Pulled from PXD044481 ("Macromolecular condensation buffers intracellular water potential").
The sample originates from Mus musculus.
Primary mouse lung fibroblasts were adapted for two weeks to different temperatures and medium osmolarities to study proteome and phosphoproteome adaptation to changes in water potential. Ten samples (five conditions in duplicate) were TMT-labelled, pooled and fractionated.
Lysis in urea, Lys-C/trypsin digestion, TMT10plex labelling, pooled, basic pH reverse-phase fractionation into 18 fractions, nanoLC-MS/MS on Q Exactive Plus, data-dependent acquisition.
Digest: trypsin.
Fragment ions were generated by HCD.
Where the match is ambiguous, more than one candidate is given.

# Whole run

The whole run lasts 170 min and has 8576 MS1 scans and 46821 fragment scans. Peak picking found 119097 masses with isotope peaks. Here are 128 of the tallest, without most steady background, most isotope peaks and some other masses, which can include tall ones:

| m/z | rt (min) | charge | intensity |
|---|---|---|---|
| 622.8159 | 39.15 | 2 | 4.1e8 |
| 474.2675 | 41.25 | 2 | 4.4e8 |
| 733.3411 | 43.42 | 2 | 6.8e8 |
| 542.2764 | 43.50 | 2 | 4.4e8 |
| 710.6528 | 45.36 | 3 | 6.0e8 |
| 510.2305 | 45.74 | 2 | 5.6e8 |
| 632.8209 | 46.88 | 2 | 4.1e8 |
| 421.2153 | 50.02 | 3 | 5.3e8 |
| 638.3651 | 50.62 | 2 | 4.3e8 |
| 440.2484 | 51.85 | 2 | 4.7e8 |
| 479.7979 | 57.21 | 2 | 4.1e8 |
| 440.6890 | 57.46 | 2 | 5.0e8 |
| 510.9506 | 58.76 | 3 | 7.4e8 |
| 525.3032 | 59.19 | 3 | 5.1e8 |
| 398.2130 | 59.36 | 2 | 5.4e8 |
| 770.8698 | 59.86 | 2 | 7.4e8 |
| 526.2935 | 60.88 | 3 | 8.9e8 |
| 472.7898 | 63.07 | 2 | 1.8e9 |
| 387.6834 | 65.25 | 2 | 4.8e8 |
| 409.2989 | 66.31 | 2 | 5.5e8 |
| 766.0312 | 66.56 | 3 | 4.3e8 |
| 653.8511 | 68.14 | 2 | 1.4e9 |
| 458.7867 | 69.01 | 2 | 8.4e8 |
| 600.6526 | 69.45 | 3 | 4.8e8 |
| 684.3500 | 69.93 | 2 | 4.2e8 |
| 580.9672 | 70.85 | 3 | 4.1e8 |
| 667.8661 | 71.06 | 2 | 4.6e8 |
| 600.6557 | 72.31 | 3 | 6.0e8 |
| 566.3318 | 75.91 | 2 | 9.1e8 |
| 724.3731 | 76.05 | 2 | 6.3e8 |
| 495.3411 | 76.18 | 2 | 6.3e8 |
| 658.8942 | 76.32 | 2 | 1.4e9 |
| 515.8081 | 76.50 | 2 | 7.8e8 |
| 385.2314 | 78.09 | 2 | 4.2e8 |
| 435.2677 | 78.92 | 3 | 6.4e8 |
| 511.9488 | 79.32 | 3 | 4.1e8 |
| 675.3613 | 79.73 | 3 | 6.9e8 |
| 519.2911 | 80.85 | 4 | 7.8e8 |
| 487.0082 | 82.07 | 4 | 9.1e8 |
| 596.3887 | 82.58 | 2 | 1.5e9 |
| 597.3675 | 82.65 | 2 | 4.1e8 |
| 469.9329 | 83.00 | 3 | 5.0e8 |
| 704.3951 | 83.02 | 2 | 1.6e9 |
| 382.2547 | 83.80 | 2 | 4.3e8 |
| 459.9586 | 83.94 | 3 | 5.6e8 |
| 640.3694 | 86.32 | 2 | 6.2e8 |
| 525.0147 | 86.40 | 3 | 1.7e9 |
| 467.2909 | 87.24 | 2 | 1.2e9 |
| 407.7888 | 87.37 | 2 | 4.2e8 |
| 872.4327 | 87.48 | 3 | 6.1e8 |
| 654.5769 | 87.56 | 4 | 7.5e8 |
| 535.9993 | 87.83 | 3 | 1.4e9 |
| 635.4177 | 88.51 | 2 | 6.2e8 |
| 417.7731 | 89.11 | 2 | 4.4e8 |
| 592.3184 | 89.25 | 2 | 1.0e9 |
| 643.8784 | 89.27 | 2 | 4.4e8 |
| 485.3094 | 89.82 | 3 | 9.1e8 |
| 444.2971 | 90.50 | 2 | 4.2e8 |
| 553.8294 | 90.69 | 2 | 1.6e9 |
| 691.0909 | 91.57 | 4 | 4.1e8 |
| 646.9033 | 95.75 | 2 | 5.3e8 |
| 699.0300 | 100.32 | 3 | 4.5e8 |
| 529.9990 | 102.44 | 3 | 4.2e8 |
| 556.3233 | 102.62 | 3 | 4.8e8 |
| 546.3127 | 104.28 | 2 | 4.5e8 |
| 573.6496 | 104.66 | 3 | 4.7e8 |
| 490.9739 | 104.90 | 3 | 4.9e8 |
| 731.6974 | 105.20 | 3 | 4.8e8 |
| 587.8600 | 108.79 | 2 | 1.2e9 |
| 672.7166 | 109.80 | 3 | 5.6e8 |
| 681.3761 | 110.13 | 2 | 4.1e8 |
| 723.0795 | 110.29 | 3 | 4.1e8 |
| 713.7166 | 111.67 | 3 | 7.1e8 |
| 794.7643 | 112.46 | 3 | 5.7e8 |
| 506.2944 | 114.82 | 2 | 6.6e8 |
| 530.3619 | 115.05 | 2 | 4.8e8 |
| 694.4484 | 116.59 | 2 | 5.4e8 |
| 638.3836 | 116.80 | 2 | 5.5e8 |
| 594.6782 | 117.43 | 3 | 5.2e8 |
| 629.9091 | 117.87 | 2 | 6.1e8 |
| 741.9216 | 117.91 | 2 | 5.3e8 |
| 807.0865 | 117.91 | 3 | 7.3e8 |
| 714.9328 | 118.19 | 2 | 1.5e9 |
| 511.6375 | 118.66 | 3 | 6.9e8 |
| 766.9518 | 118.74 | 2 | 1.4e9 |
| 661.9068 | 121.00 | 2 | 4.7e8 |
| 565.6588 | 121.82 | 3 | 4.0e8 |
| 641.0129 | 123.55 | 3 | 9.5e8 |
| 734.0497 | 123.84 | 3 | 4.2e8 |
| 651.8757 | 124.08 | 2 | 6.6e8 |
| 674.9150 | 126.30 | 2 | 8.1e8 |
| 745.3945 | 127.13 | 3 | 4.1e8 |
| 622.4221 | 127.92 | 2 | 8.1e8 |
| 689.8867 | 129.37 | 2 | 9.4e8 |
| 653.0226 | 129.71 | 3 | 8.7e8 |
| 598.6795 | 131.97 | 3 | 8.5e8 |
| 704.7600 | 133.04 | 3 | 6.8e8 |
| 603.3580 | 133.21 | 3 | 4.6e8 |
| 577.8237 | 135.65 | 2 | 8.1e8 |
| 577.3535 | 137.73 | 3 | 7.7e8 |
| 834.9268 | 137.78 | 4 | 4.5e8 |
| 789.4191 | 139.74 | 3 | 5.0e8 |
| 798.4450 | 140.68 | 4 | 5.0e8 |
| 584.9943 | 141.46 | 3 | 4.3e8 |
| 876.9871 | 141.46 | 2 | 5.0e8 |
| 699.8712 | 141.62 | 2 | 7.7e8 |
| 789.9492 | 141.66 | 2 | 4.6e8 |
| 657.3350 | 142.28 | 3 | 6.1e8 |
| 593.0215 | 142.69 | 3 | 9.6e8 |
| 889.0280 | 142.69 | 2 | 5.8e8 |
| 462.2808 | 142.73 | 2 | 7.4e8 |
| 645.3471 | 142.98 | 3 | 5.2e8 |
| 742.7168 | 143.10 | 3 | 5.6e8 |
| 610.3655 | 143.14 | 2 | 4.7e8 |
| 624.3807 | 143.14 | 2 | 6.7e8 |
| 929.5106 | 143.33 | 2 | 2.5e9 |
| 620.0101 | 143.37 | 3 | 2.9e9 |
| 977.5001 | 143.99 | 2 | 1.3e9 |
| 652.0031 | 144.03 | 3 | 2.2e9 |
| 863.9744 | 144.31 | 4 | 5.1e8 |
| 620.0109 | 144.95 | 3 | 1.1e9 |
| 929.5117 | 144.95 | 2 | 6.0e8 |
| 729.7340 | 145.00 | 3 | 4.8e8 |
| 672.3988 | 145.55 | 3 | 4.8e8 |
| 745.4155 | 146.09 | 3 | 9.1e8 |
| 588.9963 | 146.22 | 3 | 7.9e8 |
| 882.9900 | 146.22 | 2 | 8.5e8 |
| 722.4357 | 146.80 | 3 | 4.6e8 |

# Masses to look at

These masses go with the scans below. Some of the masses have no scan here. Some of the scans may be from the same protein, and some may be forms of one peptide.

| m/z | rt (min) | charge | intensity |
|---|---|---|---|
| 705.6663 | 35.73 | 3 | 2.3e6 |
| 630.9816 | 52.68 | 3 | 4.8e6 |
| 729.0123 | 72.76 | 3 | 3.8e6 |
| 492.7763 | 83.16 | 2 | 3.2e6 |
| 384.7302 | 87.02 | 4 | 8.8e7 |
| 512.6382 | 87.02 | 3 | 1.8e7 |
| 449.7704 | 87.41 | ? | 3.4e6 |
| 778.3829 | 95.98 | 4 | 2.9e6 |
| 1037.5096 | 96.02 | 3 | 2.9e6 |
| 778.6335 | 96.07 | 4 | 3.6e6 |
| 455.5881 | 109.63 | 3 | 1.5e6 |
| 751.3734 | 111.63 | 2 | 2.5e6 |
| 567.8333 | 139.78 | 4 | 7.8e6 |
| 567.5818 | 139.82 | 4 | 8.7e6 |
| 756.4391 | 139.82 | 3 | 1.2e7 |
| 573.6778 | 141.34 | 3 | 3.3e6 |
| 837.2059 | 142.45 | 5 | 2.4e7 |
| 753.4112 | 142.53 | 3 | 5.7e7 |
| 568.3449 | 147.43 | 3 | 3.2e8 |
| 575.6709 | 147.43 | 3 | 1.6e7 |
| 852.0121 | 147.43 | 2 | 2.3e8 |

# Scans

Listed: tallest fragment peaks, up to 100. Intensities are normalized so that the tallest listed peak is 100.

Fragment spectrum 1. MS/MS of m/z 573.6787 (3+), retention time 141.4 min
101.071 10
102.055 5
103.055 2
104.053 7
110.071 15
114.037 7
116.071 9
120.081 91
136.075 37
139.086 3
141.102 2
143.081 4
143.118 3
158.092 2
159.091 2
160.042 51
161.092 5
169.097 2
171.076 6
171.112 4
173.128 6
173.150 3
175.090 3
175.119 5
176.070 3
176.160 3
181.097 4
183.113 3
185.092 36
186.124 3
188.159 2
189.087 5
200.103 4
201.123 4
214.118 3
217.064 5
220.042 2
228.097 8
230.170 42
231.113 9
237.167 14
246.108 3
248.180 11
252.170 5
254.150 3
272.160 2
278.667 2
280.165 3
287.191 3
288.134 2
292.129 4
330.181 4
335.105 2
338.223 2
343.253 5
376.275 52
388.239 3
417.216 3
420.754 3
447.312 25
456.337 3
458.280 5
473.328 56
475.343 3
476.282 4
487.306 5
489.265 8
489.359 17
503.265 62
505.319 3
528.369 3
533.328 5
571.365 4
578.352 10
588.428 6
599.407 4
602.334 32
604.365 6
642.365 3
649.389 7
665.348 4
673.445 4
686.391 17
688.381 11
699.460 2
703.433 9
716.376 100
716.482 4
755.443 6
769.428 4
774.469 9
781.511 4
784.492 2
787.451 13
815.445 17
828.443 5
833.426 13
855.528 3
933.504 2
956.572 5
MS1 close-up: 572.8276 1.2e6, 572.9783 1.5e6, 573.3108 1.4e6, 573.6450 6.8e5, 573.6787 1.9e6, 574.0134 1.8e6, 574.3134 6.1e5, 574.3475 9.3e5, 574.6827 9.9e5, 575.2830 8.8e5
Fragment ions: y1 at 376.275, y2 at 489.359, y3 at 588.428, y4 at 716.482, b1 at 343.253, b2 at 456.337, b3 at 571.365, b4 at 686.391, b5 at 833.426, y4-NH3 at 699.460, b5-CH4SO at 769.428, Imm-Q at 101.071, Imm-M at 104.053, whole tag at 230.170
Sequence: (+229.16)-LIDDM(+15.99)VAQVLK(+229.16)
Confidence in the match: fairly high
From: Isocitrate dehydrogenase [NADP], mitochondrial (Idh2, P54071)

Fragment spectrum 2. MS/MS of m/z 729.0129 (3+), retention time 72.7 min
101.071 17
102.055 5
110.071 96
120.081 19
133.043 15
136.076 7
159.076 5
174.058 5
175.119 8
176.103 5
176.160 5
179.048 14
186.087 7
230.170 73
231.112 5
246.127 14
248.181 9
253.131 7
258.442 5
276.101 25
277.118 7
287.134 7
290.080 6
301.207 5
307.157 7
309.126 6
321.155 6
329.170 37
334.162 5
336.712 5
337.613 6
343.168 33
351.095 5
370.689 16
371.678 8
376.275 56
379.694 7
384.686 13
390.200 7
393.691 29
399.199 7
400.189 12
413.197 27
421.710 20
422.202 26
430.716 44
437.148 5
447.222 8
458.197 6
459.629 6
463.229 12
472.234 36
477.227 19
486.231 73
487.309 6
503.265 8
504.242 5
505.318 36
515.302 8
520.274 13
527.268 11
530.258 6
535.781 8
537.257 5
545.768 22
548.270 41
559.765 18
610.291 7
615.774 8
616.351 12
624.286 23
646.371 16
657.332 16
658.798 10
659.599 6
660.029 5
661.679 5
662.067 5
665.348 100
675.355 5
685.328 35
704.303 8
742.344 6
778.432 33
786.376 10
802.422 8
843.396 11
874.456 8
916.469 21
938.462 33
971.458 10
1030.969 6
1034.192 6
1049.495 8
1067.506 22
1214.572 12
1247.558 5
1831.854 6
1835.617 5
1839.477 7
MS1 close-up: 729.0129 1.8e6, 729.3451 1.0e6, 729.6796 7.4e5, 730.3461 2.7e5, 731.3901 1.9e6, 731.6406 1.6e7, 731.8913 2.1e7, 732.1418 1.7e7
Fragment ions: y1 at 376.275, y2 at 505.318, y3 at 665.348, y4 at 778.432, y5 at 938.462, y6 at 1067.506, y7 at 1214.572, b1 at 390.200, b2 at 447.222, b3 at 548.270, b4 at 685.328, b4++ at 343.168, b5 at 786.376, b5++ at 393.691, b6 at 843.396, b6++ at 422.202, b7 at 971.458, b7++ at 486.231, b8++ at 559.765, b9 at 1247.558, b9++ at 624.286, b10++ at 704.303, y2-H2O at 487.309, y6-H2O at 1049.495, y10-NH3++ at 742.344, b3-H2O at 530.258, b4-H2O++ at 334.162, b5-H2O++ at 384.686, b6-H2O++ at 413.197, b7-H2O++ at 477.227, b9-NH3++ at 615.774, a3 at 520.274, a4 at 657.332, internal GT at 159.076, internal GQ at 186.087, internal FE at 277.118, internal TGQ at 287.134, internal EC(+57.02) at 290.080, internal FEC(+57.02) at 437.148, Imm-Q at 101.071, Imm-E at 102.055, Imm-H at 110.071, Imm-F at 120.081, Imm-C(cam) at 133.043, whole tag at 230.170
Sequence: (+229.16)-C(+57.02)GTHTGQFEC(+57.02)IC(+57.02)EK(+229.16)
Confidence in the match: high
From: Sushi, von Willebrand factor type A, EGF and pentraxin domain-containing protein 1 (Svep1, A2AVA0)

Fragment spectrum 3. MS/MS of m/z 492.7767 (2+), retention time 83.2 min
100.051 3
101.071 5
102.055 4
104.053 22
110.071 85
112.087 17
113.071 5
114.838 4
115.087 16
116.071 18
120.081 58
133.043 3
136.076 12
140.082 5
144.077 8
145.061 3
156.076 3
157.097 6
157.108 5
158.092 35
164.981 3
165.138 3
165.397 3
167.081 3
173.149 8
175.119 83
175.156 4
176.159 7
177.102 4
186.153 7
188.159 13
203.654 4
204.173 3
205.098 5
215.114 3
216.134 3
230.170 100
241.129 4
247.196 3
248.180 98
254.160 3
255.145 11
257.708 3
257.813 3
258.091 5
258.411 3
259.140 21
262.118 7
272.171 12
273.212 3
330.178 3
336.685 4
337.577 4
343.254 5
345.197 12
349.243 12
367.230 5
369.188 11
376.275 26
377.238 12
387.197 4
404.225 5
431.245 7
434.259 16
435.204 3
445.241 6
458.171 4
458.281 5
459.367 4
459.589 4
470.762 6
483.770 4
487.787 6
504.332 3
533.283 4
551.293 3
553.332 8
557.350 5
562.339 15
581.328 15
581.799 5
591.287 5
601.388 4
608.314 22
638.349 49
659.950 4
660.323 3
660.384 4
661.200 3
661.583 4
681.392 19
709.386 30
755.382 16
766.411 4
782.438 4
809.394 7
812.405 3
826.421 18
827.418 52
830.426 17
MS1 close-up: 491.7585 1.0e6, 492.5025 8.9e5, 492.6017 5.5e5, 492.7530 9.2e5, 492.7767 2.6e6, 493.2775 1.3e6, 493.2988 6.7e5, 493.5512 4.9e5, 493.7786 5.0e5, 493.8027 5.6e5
Fragment ions: y1 at 175.119, y4 at 404.225, y5 at 551.293, y6 at 608.314, b1 at 377.238, b2 at 434.259, b3 at 581.328, b4 at 638.349, b5 at 709.386, y1-H2O at 157.108, y1-NH3 at 158.092, y2-NH3 at 259.140, y3-NH3 at 330.178, y4-NH3 at 387.197, y5-H2O at 533.283, y6-NH3 at 591.287, a1 at 349.243, a3 at 553.332, a5 at 681.392, precursor-H2O++ at 483.770, internal GFG at 262.118, Imm-R-NH3 at 112.087, Imm-F at 120.081, whole tag at 230.170
Sequence: (+229.16)-FGFGATR
Confidence in the match: high
From: Protein C-mannosyl-transferase DPY19L3 (Dpy19l3, Q71B07)

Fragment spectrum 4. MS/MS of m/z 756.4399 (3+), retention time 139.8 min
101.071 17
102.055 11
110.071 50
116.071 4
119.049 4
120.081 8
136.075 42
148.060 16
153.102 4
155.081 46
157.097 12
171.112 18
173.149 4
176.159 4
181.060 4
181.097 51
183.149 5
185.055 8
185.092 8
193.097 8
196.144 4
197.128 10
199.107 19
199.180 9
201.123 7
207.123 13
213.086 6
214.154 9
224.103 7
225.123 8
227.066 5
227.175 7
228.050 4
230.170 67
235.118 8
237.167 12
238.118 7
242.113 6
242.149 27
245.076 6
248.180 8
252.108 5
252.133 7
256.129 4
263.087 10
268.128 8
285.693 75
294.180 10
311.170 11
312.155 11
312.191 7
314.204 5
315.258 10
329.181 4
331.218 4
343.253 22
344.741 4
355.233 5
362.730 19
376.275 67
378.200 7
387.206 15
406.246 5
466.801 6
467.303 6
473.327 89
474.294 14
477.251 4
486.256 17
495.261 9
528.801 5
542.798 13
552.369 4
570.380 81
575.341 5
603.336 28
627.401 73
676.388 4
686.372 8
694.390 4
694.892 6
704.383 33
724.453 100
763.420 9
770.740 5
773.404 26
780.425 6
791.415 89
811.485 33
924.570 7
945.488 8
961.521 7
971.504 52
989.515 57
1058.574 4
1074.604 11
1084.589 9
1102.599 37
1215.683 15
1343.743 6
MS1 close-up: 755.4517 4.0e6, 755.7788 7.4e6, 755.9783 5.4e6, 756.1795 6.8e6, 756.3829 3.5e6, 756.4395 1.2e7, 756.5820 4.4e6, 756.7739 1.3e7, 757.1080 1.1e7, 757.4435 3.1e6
Fragment ions: y1 at 376.275, y2 at 473.327, y2++ at 237.167, y3 at 570.380, y3++ at 285.693, y4 at 627.401, y4++ at 314.204, y5 at 724.453, y5++ at 362.730, y6 at 811.485, y6++ at 406.246, y7 at 924.570, b1 at 343.253, b2 at 474.294, b3 at 603.336, b4 at 704.383, b5 at 791.415, b7 at 989.515, b8 at 1102.599, b9 at 1215.683, b10 at 1343.743, y3-H2O at 552.369, b4-H2O at 686.372, b5-H2O at 773.404, b7-H2O at 971.504, b8-H2O at 1084.589, a1 at 315.258, a3 at 575.341, a4 at 676.388, a5 at 763.420, a7 at 961.521, a8 at 1074.604, internal PG at 155.081, internal SP-CO at 157.097, internal PT-CO at 171.112, internal PT-H2O at 181.097, internal SP at 185.092, internal PT at 199.107, internal LL-CO at 199.180, internal IS at 201.123, internal LQ-CO at 214.154, internal SPG-H2O at 224.103, internal LL at 227.175, internal SPG at 242.113, internal LQ at 242.149, internal PGP at 252.133, internal PTL-H2O at 294.180, internal QIS-H2O at 311.170, internal PTL at 312.191, internal QIS at 329.181, internal LLQ at 355.233, Imm-Q at 101.071, Imm-E at 102.055, whole tag at 230.170
Sequence: (+229.16)-IMETSPTLLQISPGPPK(+229.16)
Confidence in the match: high
From: Rab11 family-interacting protein 5 (Rab11fip5, Q6ZQ33)

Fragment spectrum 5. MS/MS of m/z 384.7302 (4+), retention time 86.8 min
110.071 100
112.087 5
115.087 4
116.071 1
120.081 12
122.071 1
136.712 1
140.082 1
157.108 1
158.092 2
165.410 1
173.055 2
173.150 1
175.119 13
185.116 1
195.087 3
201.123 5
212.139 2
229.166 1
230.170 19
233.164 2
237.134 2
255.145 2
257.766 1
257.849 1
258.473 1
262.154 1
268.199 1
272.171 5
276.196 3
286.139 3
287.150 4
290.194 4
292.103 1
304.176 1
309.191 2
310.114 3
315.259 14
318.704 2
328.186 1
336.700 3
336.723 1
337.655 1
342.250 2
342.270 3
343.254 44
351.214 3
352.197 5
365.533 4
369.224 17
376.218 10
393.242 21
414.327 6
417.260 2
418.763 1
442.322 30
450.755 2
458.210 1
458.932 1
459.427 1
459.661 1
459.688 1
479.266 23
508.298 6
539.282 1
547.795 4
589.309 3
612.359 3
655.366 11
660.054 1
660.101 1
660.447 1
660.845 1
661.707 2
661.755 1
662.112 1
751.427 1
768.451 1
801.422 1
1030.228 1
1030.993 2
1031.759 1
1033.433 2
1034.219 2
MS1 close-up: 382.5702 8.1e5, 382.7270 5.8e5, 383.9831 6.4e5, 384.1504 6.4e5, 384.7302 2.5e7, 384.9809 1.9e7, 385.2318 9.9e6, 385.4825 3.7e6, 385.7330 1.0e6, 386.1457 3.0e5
Fragment ions: y1 at 175.119, y2 at 272.171, y3 at 369.224, y3++ at 185.116, y5++ at 336.700, y6++ at 393.242, y7++ at 450.755, y8++ at 479.266, y9++ at 547.795, y9+++ at 365.533, b1 at 343.254, b2 at 442.322, b3++ at 290.194, b4++ at 318.704, b5 at 751.427, b5++ at 376.218, y1-H2O at 157.108, y1-NH3 at 158.092, y2-NH3 at 255.145, y3-H2O at 351.214, y3-NH3 at 352.197, y4-NH3 at 508.298, y5-NH3 at 655.366, y5-NH3++ at 328.186, y6-NH3 at 768.451, y9-NH3++ at 539.282, a1 at 315.259, a2 at 414.327, internal GD at 173.055, internal HG at 195.087, internal VH at 237.134, internal GDI at 286.139, internal FR at 304.176, internal HGD at 310.114, internal IFR at 417.260, Imm-H at 110.071, Imm-R-NH3 at 112.087, Imm-F at 120.081, whole tag at 230.170
Sequence: (+229.16)-LVHGDIFRPPR
Confidence in the match: high
From: Transmembrane 9 superfamily member 2 (Tm9sf2, P58021)

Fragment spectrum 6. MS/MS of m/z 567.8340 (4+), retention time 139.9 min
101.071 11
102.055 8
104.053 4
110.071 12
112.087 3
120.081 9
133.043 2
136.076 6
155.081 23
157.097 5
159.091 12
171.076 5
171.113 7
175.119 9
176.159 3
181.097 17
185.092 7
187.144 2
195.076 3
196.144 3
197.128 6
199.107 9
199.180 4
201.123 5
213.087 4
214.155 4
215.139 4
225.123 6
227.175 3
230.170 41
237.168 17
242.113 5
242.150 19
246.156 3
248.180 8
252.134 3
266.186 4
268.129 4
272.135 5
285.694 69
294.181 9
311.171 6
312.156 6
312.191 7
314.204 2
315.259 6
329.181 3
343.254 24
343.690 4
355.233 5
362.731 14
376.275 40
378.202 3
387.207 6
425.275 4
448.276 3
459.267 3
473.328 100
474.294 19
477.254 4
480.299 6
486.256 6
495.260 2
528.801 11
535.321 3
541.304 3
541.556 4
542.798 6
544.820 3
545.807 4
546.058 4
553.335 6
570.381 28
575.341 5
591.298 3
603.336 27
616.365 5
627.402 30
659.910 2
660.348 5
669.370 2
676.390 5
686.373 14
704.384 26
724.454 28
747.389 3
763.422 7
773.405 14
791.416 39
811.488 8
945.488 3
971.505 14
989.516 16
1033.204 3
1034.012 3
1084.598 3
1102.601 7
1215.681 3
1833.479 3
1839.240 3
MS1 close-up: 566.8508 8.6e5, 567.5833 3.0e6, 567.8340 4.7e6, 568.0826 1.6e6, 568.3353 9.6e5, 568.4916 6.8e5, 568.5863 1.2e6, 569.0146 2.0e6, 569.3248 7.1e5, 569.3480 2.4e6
Fragment ions: y1 at 376.275, y2 at 473.328, y2++ at 237.168, y3 at 570.381, y3++ at 285.694, y4 at 627.402, y4++ at 314.204, y5 at 724.454, y5++ at 362.731, y6 at 811.488, b1 at 343.254, b2 at 474.294, b3 at 603.336, b4 at 704.384, b5 at 791.416, b7 at 989.516, b8 at 1102.601, b9 at 1215.681, b4-H2O at 686.373, b5-H2O at 773.405, b7-H2O at 971.505, b8-H2O at 1084.598, a1 at 315.259, a3 at 575.341, a4 at 676.390, a5 at 763.422, internal PG at 155.081, internal SP-CO at 157.097, internal PT-CO at 171.113, internal PT-H2O at 181.097, internal SP at 185.092, internal TL-CO at 187.144, internal TL-H2O at 197.128, internal PT at 199.107, internal LL-CO at 199.180, internal IS at 201.123, internal LQ-CO at 214.155, internal TL at 215.139, internal LL at 227.175, internal SPG at 242.113, internal LQ at 242.150, internal PGP at 252.134, internal PTL-H2O at 294.181, internal QIS-H2O at 311.171, internal PTL at 312.191, internal QIS at 329.181, internal LLQ at 355.233, internal PTLL at 425.275, internal PTLLQ at 553.335, Imm-Q at 101.071, Imm-E at 102.055, Imm-M at 104.053, whole tag at 230.170
Sequence: (+229.16)-IMETSPTLLQISPGPPK(+229.16) at M+1
Confidence in the match: high
From: Rab11 family-interacting protein 5 (Rab11fip5, Q6ZQ33)

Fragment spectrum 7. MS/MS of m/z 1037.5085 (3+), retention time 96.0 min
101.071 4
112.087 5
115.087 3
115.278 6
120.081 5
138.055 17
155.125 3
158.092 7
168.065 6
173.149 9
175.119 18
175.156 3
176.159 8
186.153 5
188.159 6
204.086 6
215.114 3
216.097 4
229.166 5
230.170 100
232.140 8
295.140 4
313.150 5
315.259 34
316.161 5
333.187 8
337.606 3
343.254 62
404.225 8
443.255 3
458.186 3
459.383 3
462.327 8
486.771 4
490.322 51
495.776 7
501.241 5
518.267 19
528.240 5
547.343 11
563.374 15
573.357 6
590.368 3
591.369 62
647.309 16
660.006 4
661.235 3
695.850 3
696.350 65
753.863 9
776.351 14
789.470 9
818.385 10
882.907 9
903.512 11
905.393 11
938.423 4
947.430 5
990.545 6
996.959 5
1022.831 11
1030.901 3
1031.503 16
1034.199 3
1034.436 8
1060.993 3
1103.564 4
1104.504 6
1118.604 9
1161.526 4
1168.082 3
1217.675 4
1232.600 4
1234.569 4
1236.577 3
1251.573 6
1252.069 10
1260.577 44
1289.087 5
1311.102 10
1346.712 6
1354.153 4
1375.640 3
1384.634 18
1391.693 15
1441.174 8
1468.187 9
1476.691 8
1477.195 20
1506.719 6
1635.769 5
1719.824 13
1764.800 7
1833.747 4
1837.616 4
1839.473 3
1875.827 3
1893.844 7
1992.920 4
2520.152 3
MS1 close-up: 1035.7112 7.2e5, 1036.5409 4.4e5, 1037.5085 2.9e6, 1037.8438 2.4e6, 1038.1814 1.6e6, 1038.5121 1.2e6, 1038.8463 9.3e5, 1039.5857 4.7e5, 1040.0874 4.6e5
Fragment ions: y1 at 175.119, y2 at 232.140, y3 at 333.187, y4 at 404.225, y5 at 518.267, y6 at 647.309, y7 at 776.351, y8 at 905.393, y9 at 1034.436, y10 at 1391.693, y10++ at 696.350, y11 at 1506.719, y11++ at 753.863, y12 at 1635.769, y12++ at 818.385, y13 at 1764.800, y13++ at 882.907, y14 at 1893.844, y14++ at 947.430, y15 at 1992.920, y15++ at 996.959, y16++ at 1060.993, y17++ at 1104.504, y18++ at 1161.526, y20 at 2520.152, y20++ at 1260.577, y21++ at 1311.102, y22++ at 1384.634, b1 at 343.254, b2 at 490.322, b3 at 591.369, b5 at 789.470, b6 at 903.512, b7 at 990.545, b8 at 1118.604, b9 at 1217.675, b10 at 1346.712, b13 at 1719.824, b15++ at 1103.564, b16++ at 1168.082, b17++ at 1232.600, b19++ at 1354.153, y1-NH3 at 158.092, y2-NH3 at 215.114, y3-NH3 at 316.161, y5-NH3 at 501.241, y14-H2O at 1875.827, y14-H2O++ at 938.423, y20-H2O++ at 1251.573, y20-NH3++ at 1252.069, y22-H2O++ at 1375.640, b3-H2O at 573.357, a1 at 315.259, a2 at 462.327, a3 at 563.374, precursor-H2O+++ at 1031.503, internal TN at 216.097, internal PTN-H2O at 295.140, internal PTN at 313.150, internal PTNSQ at 528.240, Imm-Q at 101.071, Imm-R-NH3 at 112.087, Imm-F at 120.081, whole tag at 230.170
Sequence: (+229.16)-LFTPTNSQVEEEDK(+229.16)EEEENATGR
Confidence in the match: high
From: Rab11 family-interacting protein 5 (Rab11fip5, Q6ZQ33)

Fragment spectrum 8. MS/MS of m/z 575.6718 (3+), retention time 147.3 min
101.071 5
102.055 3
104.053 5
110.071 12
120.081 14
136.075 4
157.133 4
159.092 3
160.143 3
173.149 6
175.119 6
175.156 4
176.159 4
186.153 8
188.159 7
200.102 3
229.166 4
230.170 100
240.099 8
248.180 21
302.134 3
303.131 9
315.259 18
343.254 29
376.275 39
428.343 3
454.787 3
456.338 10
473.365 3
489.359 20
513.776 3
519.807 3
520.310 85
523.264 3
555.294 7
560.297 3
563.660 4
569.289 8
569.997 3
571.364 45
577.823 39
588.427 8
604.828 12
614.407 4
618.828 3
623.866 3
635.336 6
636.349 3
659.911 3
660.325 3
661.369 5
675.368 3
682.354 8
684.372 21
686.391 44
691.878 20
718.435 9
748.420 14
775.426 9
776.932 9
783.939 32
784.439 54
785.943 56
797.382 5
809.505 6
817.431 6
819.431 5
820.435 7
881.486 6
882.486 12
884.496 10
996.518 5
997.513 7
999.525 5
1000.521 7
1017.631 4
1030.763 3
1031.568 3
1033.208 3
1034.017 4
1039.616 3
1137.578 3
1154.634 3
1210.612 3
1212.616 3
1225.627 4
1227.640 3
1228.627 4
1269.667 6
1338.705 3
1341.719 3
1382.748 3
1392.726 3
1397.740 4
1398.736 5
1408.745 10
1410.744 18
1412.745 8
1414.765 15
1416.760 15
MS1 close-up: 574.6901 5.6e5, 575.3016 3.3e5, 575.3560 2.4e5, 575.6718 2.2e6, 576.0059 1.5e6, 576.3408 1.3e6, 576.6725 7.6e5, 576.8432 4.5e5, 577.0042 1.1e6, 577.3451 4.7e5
Fragment ions: no ion series assigned
Sequence: no peptide assigned

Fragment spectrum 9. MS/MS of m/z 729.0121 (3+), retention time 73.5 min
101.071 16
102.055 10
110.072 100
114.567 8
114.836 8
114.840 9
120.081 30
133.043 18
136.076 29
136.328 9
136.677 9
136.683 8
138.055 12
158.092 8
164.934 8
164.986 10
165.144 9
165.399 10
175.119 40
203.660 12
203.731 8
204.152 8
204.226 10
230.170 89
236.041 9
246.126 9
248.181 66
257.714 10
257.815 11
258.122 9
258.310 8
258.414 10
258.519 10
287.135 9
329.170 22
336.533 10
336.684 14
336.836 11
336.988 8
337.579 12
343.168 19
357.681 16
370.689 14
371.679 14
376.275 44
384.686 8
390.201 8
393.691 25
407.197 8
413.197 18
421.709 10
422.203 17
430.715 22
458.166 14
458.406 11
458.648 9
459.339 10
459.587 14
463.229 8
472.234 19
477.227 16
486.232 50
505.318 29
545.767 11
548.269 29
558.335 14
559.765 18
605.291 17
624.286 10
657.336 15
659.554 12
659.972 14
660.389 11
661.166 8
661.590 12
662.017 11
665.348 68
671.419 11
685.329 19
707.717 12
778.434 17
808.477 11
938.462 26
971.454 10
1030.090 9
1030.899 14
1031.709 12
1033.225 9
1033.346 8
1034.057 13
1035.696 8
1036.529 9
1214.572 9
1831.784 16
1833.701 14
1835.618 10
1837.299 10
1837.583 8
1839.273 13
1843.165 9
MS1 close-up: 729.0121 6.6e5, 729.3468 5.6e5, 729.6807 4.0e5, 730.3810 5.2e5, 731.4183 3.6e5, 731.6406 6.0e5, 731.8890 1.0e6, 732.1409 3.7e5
The same precursor as scan 2. Shared peaks include scan 2's b8++, b9++, y1, y2, y3, y4, y5 and y7.
Fragment ions: y1 at 376.275, y2 at 505.318, y3 at 665.348, y4 at 778.434, y5 at 938.462, y7 at 1214.572, b1 at 390.201, b3 at 548.269, b4 at 685.329, b4++ at 343.168, b5++ at 393.691, b6++ at 422.203, b7 at 971.454, b7++ at 486.232, b8++ at 559.765, b9++ at 624.286, b5-H2O++ at 384.686, b6-H2O++ at 413.197, b7-H2O++ at 477.227, a4 at 657.336, internal TGQ at 287.135, Imm-Q at 101.071, Imm-E at 102.055, Imm-H at 110.072, Imm-F at 120.081, Imm-C(cam) at 133.043, whole tag at 230.170
Sequence: (+229.16)-C(+57.02)GTHTGQFEC(+57.02)IC(+57.02)EK(+229.16)
Confidence in the match: high
From: Sushi, von Willebrand factor type A, EGF and pentraxin domain-containing protein 1 (Svep1, A2AVA0)

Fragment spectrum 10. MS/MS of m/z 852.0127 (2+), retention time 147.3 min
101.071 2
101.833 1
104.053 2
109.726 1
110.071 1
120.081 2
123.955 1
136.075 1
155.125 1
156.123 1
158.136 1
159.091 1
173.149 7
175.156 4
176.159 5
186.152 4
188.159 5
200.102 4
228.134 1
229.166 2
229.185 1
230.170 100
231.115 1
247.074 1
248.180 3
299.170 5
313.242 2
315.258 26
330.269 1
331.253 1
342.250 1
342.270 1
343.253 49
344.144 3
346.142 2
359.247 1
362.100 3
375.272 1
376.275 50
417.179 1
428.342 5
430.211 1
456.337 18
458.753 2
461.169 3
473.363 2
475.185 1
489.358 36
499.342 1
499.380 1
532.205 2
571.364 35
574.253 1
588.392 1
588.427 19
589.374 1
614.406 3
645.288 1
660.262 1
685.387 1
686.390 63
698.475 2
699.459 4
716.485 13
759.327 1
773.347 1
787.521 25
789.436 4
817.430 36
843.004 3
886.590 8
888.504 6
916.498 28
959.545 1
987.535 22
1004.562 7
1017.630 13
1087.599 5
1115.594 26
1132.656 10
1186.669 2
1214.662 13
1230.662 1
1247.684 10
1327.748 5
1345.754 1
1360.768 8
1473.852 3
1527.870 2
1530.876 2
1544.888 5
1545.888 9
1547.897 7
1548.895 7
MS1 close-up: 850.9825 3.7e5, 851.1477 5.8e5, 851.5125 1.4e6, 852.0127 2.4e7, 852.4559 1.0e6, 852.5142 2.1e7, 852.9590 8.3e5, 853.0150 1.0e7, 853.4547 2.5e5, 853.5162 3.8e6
Against scan 1, the neutral mass is about 16.00 Da lighter. The peaks in common include that scan's b1, b2, b3, b4, y1, y2, y3 and y4. Moved by the same mass: that scan's b5 to 817.430.
Fragment ions: y1 at 376.275, y2 at 489.358, y3 at 588.427, y4 at 716.485, y5 at 787.521, y6 at 886.590, y7 at 1017.630, y8 at 1132.656, y9 at 1247.684, y10 at 1360.768, b1 at 343.253, b2 at 456.337, b3 at 571.364, b4 at 686.390, b5 at 817.430, b6 at 916.498, b7 at 987.535, b8 at 1115.594, b9 at 1214.662, b10 at 1327.748, y1-NH3 at 359.247, y4-H2O at 698.475, y4-NH3 at 699.459, y9-NH3 at 1230.662, a1 at 315.258, a2 at 428.342, a5 at 789.436, a6 at 888.504, a7 at 959.545, a8 at 1087.599, a9 at 1186.669, precursor-H2O++ at 843.004, internal AQ at 200.102, internal QV at 228.134, internal MV at 231.115, internal DM at 247.074, internal VAQ at 299.170, internal IDD at 344.144, internal DMV at 346.142, internal DDM at 362.100, internal DMVA at 417.179, internal MVAQ at 430.211, internal DDMV at 461.169, internal IDDM at 475.185, Imm-Q at 101.071, Imm-M at 104.053, whole tag at 230.170
Sequence: (+229.16)-LIDDMVAQVLK(+229.16)
Confidence in the match: high
From: Isocitrate dehydrogenase [NADP], mitochondrial (Idh2, P54071)

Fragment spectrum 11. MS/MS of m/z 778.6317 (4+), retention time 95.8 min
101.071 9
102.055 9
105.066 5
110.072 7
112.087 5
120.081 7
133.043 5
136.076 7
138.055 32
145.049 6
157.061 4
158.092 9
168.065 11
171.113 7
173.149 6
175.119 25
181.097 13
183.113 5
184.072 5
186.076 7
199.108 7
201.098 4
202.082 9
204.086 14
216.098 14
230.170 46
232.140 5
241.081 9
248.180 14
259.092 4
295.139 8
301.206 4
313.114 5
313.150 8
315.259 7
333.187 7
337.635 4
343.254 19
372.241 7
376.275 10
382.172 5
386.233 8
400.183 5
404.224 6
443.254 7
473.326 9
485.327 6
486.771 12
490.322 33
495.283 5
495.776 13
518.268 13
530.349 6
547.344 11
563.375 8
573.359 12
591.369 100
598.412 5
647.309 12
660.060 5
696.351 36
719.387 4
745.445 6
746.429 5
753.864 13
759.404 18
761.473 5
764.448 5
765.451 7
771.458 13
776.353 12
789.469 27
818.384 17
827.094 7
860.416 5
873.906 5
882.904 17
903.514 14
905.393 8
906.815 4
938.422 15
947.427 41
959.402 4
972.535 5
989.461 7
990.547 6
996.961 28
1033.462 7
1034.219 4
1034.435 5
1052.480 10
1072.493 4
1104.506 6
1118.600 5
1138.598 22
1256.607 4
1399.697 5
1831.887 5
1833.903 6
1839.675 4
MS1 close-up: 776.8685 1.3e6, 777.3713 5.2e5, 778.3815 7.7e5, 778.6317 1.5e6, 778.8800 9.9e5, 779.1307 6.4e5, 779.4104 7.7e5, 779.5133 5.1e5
Fragment ions: y1 at 175.119, y2 at 232.140, y3 at 333.187, y4 at 404.224, y5 at 518.268, y6 at 647.309, y7 at 776.353, y8 at 905.393, y9 at 1034.435, y10++ at 696.351, y11++ at 753.864, y12++ at 818.384, y13++ at 882.904, y14++ at 947.427, y15++ at 996.961, y17++ at 1104.506, b1 at 343.254, b2 at 490.322, b3 at 591.369, b5 at 789.469, b6 at 903.514, b7 at 990.547, b8 at 1118.600, y1-NH3 at 158.092, y13-H2O++ at 873.906, y14-H2O++ at 938.422, y16-NH3++ at 1052.480, b3-H2O at 573.359, b5-H2O at 771.458, b7-H2O at 972.535, a1 at 315.259, a3 at 563.375, a5 at 761.473, internal TP-CO at 171.113, internal TP-H2O at 181.097, internal NS-H2O at 184.072, internal TP at 199.108, internal NS at 202.082, internal TN at 216.098, internal EE-H2O at 241.081, internal EE at 259.092, internal PTN-H2O at 295.139, internal PTN at 313.150, internal PTNS at 400.183, Imm-Q at 101.071, Imm-E at 102.055, Imm-R-NH3 at 112.087, Imm-F at 120.081, whole tag at 230.170
Sequence: (+229.16)-LFTPTNSQVEEEDK(+229.16)EEEENATGR at M+1
Confidence in the match: high
From: Rab11 family-interacting protein 5 (Rab11fip5, Q6ZQ33)

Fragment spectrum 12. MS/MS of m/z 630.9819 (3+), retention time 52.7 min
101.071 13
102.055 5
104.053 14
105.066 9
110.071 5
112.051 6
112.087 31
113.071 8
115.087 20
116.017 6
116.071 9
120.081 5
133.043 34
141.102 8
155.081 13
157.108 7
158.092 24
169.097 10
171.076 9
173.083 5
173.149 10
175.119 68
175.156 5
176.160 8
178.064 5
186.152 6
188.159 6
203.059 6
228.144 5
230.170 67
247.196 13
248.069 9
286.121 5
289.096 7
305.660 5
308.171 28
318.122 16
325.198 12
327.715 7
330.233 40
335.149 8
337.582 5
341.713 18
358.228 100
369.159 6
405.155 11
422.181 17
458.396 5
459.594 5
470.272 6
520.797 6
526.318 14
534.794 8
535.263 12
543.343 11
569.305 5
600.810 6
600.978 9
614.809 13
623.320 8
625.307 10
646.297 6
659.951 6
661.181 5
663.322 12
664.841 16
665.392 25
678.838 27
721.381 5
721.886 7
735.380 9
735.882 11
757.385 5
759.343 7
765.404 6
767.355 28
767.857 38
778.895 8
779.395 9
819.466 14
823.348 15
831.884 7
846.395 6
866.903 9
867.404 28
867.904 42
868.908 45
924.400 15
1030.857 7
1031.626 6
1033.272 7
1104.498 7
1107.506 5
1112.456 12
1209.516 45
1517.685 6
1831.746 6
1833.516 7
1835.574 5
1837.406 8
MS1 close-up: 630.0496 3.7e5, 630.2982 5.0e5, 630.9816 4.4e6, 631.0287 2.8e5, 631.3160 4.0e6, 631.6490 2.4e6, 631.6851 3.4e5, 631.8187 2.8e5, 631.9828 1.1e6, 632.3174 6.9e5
Fragment ions: y1 at 175.119, y2 at 335.149, y3 at 422.181, y4 at 535.263, y5 at 663.322, y6 at 823.348, y7 at 924.400, y9 at 1112.456, y10 at 1209.516, y13++ at 767.355, b1 at 358.228, b3 at 526.318, b4++ at 341.713, b8++ at 534.794, b9++ at 614.809, b10++ at 678.838, b11++ at 735.380, b12++ at 778.895, y1-H2O at 157.108, y1-NH3 at 158.092, y2-NH3 at 318.122, y3-NH3 at 405.155, y5-NH3 at 646.297, b4-NH3 at 665.392, b6-NH3 at 819.466, a1 at 330.233, precursor-NH3+++ at 625.307, internal PA-CO at 141.102, internal PG at 155.081, internal PA at 169.097, internal AR at 228.144, internal SC(+57.02) at 248.069, internal PGM at 286.121, internal C(+57.02)Q at 289.096, internal PAR at 325.198, Imm-Q at 101.071, Imm-M at 104.053, Imm-R-NH3 at 112.087, Imm-C(cam) at 133.043, whole tag at 230.170, b11++ isotope at 735.882, y13++ isotope at 767.857, b12++ isotope at 779.395
Sequence: (+229.16)-QPARPGMTC(+57.02)QLSC(+57.02)R
Confidence in the match: high
From: Sushi, von Willebrand factor type A, EGF and pentraxin domain-containing protein 1 (Svep1, A2AVA0)

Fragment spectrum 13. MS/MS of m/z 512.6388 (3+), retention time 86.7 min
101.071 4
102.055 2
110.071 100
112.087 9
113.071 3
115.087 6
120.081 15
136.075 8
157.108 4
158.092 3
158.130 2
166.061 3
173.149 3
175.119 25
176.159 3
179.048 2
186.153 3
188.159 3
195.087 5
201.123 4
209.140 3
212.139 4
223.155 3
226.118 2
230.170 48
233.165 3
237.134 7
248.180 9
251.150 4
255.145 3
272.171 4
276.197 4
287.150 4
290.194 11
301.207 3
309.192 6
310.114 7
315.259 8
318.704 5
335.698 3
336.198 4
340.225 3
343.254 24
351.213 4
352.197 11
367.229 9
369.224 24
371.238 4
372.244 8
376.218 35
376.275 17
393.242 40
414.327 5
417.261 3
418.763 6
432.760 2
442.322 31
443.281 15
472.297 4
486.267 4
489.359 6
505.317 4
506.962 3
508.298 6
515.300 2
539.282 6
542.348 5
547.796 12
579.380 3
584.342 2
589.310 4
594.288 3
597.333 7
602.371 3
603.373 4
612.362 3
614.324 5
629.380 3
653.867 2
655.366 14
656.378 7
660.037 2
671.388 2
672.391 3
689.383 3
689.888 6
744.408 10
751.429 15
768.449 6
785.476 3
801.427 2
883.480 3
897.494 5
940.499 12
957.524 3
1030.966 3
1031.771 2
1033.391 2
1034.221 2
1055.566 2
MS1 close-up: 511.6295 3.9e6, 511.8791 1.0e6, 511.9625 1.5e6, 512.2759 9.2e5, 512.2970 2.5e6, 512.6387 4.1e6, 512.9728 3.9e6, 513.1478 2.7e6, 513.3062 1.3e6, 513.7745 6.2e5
Same neutral mass as scan 5, at another charge and at about the same time. The peaks in common include scan 5's b4++, b5, b5++, y1, y2, y3, y6++ and y9++.
Fragment ions: y1 at 175.119, y2 at 272.171, y3 at 369.224, y5 at 672.391, y6 at 785.476, y6++ at 393.242, y8 at 957.524, y9++ at 547.796, y10++ at 597.333, b1 at 343.254, b2 at 442.322, b3 at 579.380, b3++ at 290.194, b4++ at 318.704, b5 at 751.429, b5++ at 376.218, b6++ at 432.760, b8++ at 584.342, y1-H2O at 157.108, y1-NH3 at 158.092, y2-NH3 at 255.145, y3-H2O at 351.213, y3-NH3 at 352.197, y4-NH3 at 508.298, y5-NH3 at 655.366, y6-NH3 at 768.449, y7-NH3 at 883.480, y8-NH3 at 940.499, y9-NH3++ at 539.282, a1 at 315.259, a2 at 414.327, precursor-NH3+++ at 506.962, internal HG at 195.087, internal VH-CO at 209.140, internal VH at 237.134, internal HGD at 310.114, internal IFR at 417.261, Imm-H at 110.071, Imm-R-NH3 at 112.087, Imm-F at 120.081, whole tag at 230.170
Sequence: (+229.16)-LVHGDIFRPPR
Confidence in the match: high
From: Transmembrane 9 superfamily member 2 (Tm9sf2, P58021)

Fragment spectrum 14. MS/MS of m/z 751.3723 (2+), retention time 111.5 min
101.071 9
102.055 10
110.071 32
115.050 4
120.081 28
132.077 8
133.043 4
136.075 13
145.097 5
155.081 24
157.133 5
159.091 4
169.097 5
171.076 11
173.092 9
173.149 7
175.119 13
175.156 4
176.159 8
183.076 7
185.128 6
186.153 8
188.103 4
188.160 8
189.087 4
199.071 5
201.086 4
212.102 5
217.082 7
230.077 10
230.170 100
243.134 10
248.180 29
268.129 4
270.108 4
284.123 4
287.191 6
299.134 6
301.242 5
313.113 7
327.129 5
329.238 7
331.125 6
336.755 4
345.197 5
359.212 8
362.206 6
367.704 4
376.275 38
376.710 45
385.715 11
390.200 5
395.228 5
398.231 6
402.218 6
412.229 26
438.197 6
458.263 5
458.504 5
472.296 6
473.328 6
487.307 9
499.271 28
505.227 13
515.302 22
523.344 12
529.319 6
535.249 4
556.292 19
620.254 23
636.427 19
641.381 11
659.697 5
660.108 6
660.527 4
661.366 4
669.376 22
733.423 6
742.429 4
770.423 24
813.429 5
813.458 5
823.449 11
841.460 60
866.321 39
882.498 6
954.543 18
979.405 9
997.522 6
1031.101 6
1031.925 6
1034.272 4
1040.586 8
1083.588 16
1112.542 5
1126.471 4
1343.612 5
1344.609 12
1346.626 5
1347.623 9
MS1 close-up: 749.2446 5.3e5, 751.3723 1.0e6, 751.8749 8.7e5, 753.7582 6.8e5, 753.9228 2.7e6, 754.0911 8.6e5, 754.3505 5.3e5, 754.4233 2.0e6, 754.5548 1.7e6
Fragment ions: y1 at 376.275, y2 at 523.344, y3 at 636.427, y5 at 882.498, y6 at 997.522, y7 at 1112.542, b1 at 390.200, b2 at 505.227, b3 at 620.254, b5 at 866.321, b6 at 979.405, b7 at 1126.471, a1 at 362.206, Imm-F at 120.081, Imm-C(cam) at 133.043, whole tag at 230.170
Sequence: (+229.16)-C(+57.02)DDMDLFK(+229.16)
Confidence in the match: high
From: Sushi, von Willebrand factor type A, EGF and pentraxin domain-containing protein 1 (Svep1, A2AVA0)

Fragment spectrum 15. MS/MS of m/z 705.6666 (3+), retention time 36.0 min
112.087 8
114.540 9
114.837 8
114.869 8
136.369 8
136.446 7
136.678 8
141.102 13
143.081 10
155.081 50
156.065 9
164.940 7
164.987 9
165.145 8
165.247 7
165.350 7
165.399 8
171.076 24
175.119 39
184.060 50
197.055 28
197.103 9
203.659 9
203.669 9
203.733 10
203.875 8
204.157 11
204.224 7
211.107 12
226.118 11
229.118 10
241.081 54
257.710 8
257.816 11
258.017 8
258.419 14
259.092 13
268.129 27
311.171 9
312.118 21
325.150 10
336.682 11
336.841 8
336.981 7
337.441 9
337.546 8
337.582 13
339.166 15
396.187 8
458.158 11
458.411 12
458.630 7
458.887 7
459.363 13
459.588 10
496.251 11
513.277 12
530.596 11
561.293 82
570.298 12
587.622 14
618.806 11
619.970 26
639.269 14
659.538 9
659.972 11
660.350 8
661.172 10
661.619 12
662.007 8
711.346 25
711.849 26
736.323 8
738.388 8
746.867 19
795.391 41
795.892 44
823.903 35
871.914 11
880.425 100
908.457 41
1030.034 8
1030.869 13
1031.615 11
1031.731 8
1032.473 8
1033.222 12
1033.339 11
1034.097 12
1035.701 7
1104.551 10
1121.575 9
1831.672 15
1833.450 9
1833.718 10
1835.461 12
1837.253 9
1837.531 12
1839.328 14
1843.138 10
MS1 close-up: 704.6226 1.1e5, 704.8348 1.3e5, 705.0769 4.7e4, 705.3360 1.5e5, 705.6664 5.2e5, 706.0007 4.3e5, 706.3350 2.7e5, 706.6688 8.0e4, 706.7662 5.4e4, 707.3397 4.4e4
Fragment ions: no ion series assigned
Sequence: not identified

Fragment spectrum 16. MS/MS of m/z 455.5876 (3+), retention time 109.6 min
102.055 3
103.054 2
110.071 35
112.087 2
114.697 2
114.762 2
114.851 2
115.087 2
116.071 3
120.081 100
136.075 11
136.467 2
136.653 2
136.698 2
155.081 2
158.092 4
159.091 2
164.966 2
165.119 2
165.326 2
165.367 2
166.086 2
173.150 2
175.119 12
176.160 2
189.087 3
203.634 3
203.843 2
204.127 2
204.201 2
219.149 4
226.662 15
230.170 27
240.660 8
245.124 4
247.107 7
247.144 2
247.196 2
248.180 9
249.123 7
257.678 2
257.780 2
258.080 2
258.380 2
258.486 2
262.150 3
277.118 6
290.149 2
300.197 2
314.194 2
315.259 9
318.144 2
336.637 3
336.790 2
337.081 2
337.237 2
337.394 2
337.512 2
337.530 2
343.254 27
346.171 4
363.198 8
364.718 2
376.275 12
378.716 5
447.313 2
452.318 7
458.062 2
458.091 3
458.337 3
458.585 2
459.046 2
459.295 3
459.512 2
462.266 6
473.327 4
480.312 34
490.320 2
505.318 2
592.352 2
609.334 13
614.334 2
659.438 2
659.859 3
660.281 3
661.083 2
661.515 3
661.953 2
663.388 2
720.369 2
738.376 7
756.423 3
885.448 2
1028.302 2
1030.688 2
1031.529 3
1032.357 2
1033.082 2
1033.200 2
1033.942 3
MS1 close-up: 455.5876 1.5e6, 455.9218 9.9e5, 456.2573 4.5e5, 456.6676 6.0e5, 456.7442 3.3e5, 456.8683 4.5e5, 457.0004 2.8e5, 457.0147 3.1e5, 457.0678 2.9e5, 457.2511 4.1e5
Fragment ions: y1 at 175.119, y2 at 262.150, y3 at 363.198, y4 at 462.266, y5 at 609.334, y6 at 738.376, y7 at 885.448, b1 at 343.254, b2 at 480.312, b2++ at 240.660, b3++ at 314.194, b4 at 756.423, b4++ at 378.716, y1-NH3 at 158.092, y2-NH3 at 245.124, y3-NH3 at 346.171, y6-H2O at 720.369, a1 at 315.259, a2 at 452.318, internal TS at 189.087, internal FV-CO at 219.149, internal FV at 247.144, internal FE-CO at 249.123, internal FE at 277.118, Imm-E at 102.055, Imm-H at 110.071, Imm-R-NH3 at 112.087, Imm-F at 120.081, whole tag at 230.170
Sequence: (+229.16)-LHFEFVTSR
Confidence in the match: high
From: RAB6A-GEF complex partner protein 2 (Rgp1, Q8BHT7)

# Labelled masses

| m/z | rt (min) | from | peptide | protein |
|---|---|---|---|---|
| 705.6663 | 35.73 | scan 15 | unknown | - |
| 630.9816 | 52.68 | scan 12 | (+229.16)-QPARPGMTC(+57.02)QLSC(+57.02)R | Svep1 |
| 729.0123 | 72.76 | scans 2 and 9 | (+229.16)-C(+57.02)GTHTGQFEC(+57.02)IC(+57.02)EK(+229.16) | Svep1 |
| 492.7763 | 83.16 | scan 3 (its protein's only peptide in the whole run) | (+229.16)-FGFGATR | Dpy19l3 (rests on one peptide) |
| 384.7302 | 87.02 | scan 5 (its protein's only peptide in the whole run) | (+229.16)-LVHGDIFRPPR | Tm9sf2 (rests on one peptide) |
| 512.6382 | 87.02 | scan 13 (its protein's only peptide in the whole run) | (+229.16)-LVHGDIFRPPR | Tm9sf2 (rests on one peptide) |
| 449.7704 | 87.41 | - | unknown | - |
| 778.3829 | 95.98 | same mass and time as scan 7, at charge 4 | (+229.16)-LFTPTNSQVEEEDK(+229.16)EEEENATGR | Rab11fip5 |
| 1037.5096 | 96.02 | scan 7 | (+229.16)-LFTPTNSQVEEEDK(+229.16)EEEENATGR | Rab11fip5 |
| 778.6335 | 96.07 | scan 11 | (+229.16)-LFTPTNSQVEEEDK(+229.16)EEEENATGR at M+1 | Rab11fip5 |
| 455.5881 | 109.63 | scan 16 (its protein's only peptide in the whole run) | (+229.16)-LHFEFVTSR | Rgp1 (rests on one peptide) |
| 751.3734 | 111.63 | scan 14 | (+229.16)-C(+57.02)DDMDLFK(+229.16) | Svep1 |
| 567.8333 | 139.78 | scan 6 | (+229.16)-IMETSPTLLQISPGPPK(+229.16) at M+1 | Rab11fip5 |
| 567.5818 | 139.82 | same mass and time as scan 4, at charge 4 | (+229.16)-IMETSPTLLQISPGPPK(+229.16) | Rab11fip5 |
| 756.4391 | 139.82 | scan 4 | (+229.16)-IMETSPTLLQISPGPPK(+229.16) | Rab11fip5 |
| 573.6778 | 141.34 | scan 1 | (+229.16)-LIDDM(+15.99)VAQVLK(+229.16) | Idh2 |
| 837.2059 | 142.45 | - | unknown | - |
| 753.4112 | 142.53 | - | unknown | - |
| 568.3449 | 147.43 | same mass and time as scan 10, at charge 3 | (+229.16)-LIDDMVAQVLK(+229.16) | Idh2 |
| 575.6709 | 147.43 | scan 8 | unknown | - |
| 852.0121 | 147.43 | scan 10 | (+229.16)-LIDDMVAQVLK(+229.16) | Idh2 |

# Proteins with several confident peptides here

- Scans 2, 9, 12 and 14: 3 peptides of Sushi, von Willebrand factor type A, EGF and pentraxin domain-containing protein 1 (Svep1, A2AVA0). These scans cover residues 297-310, 518-531 and 809-816 of its 3567 residues.
- Scans 4, 6, 7 and 11: 2 peptides of Rab11 family-interacting protein 5 (Rab11fip5, Q6ZQ33). These scans cover residues 919-941 and 1337-1353 of its 1353 residues.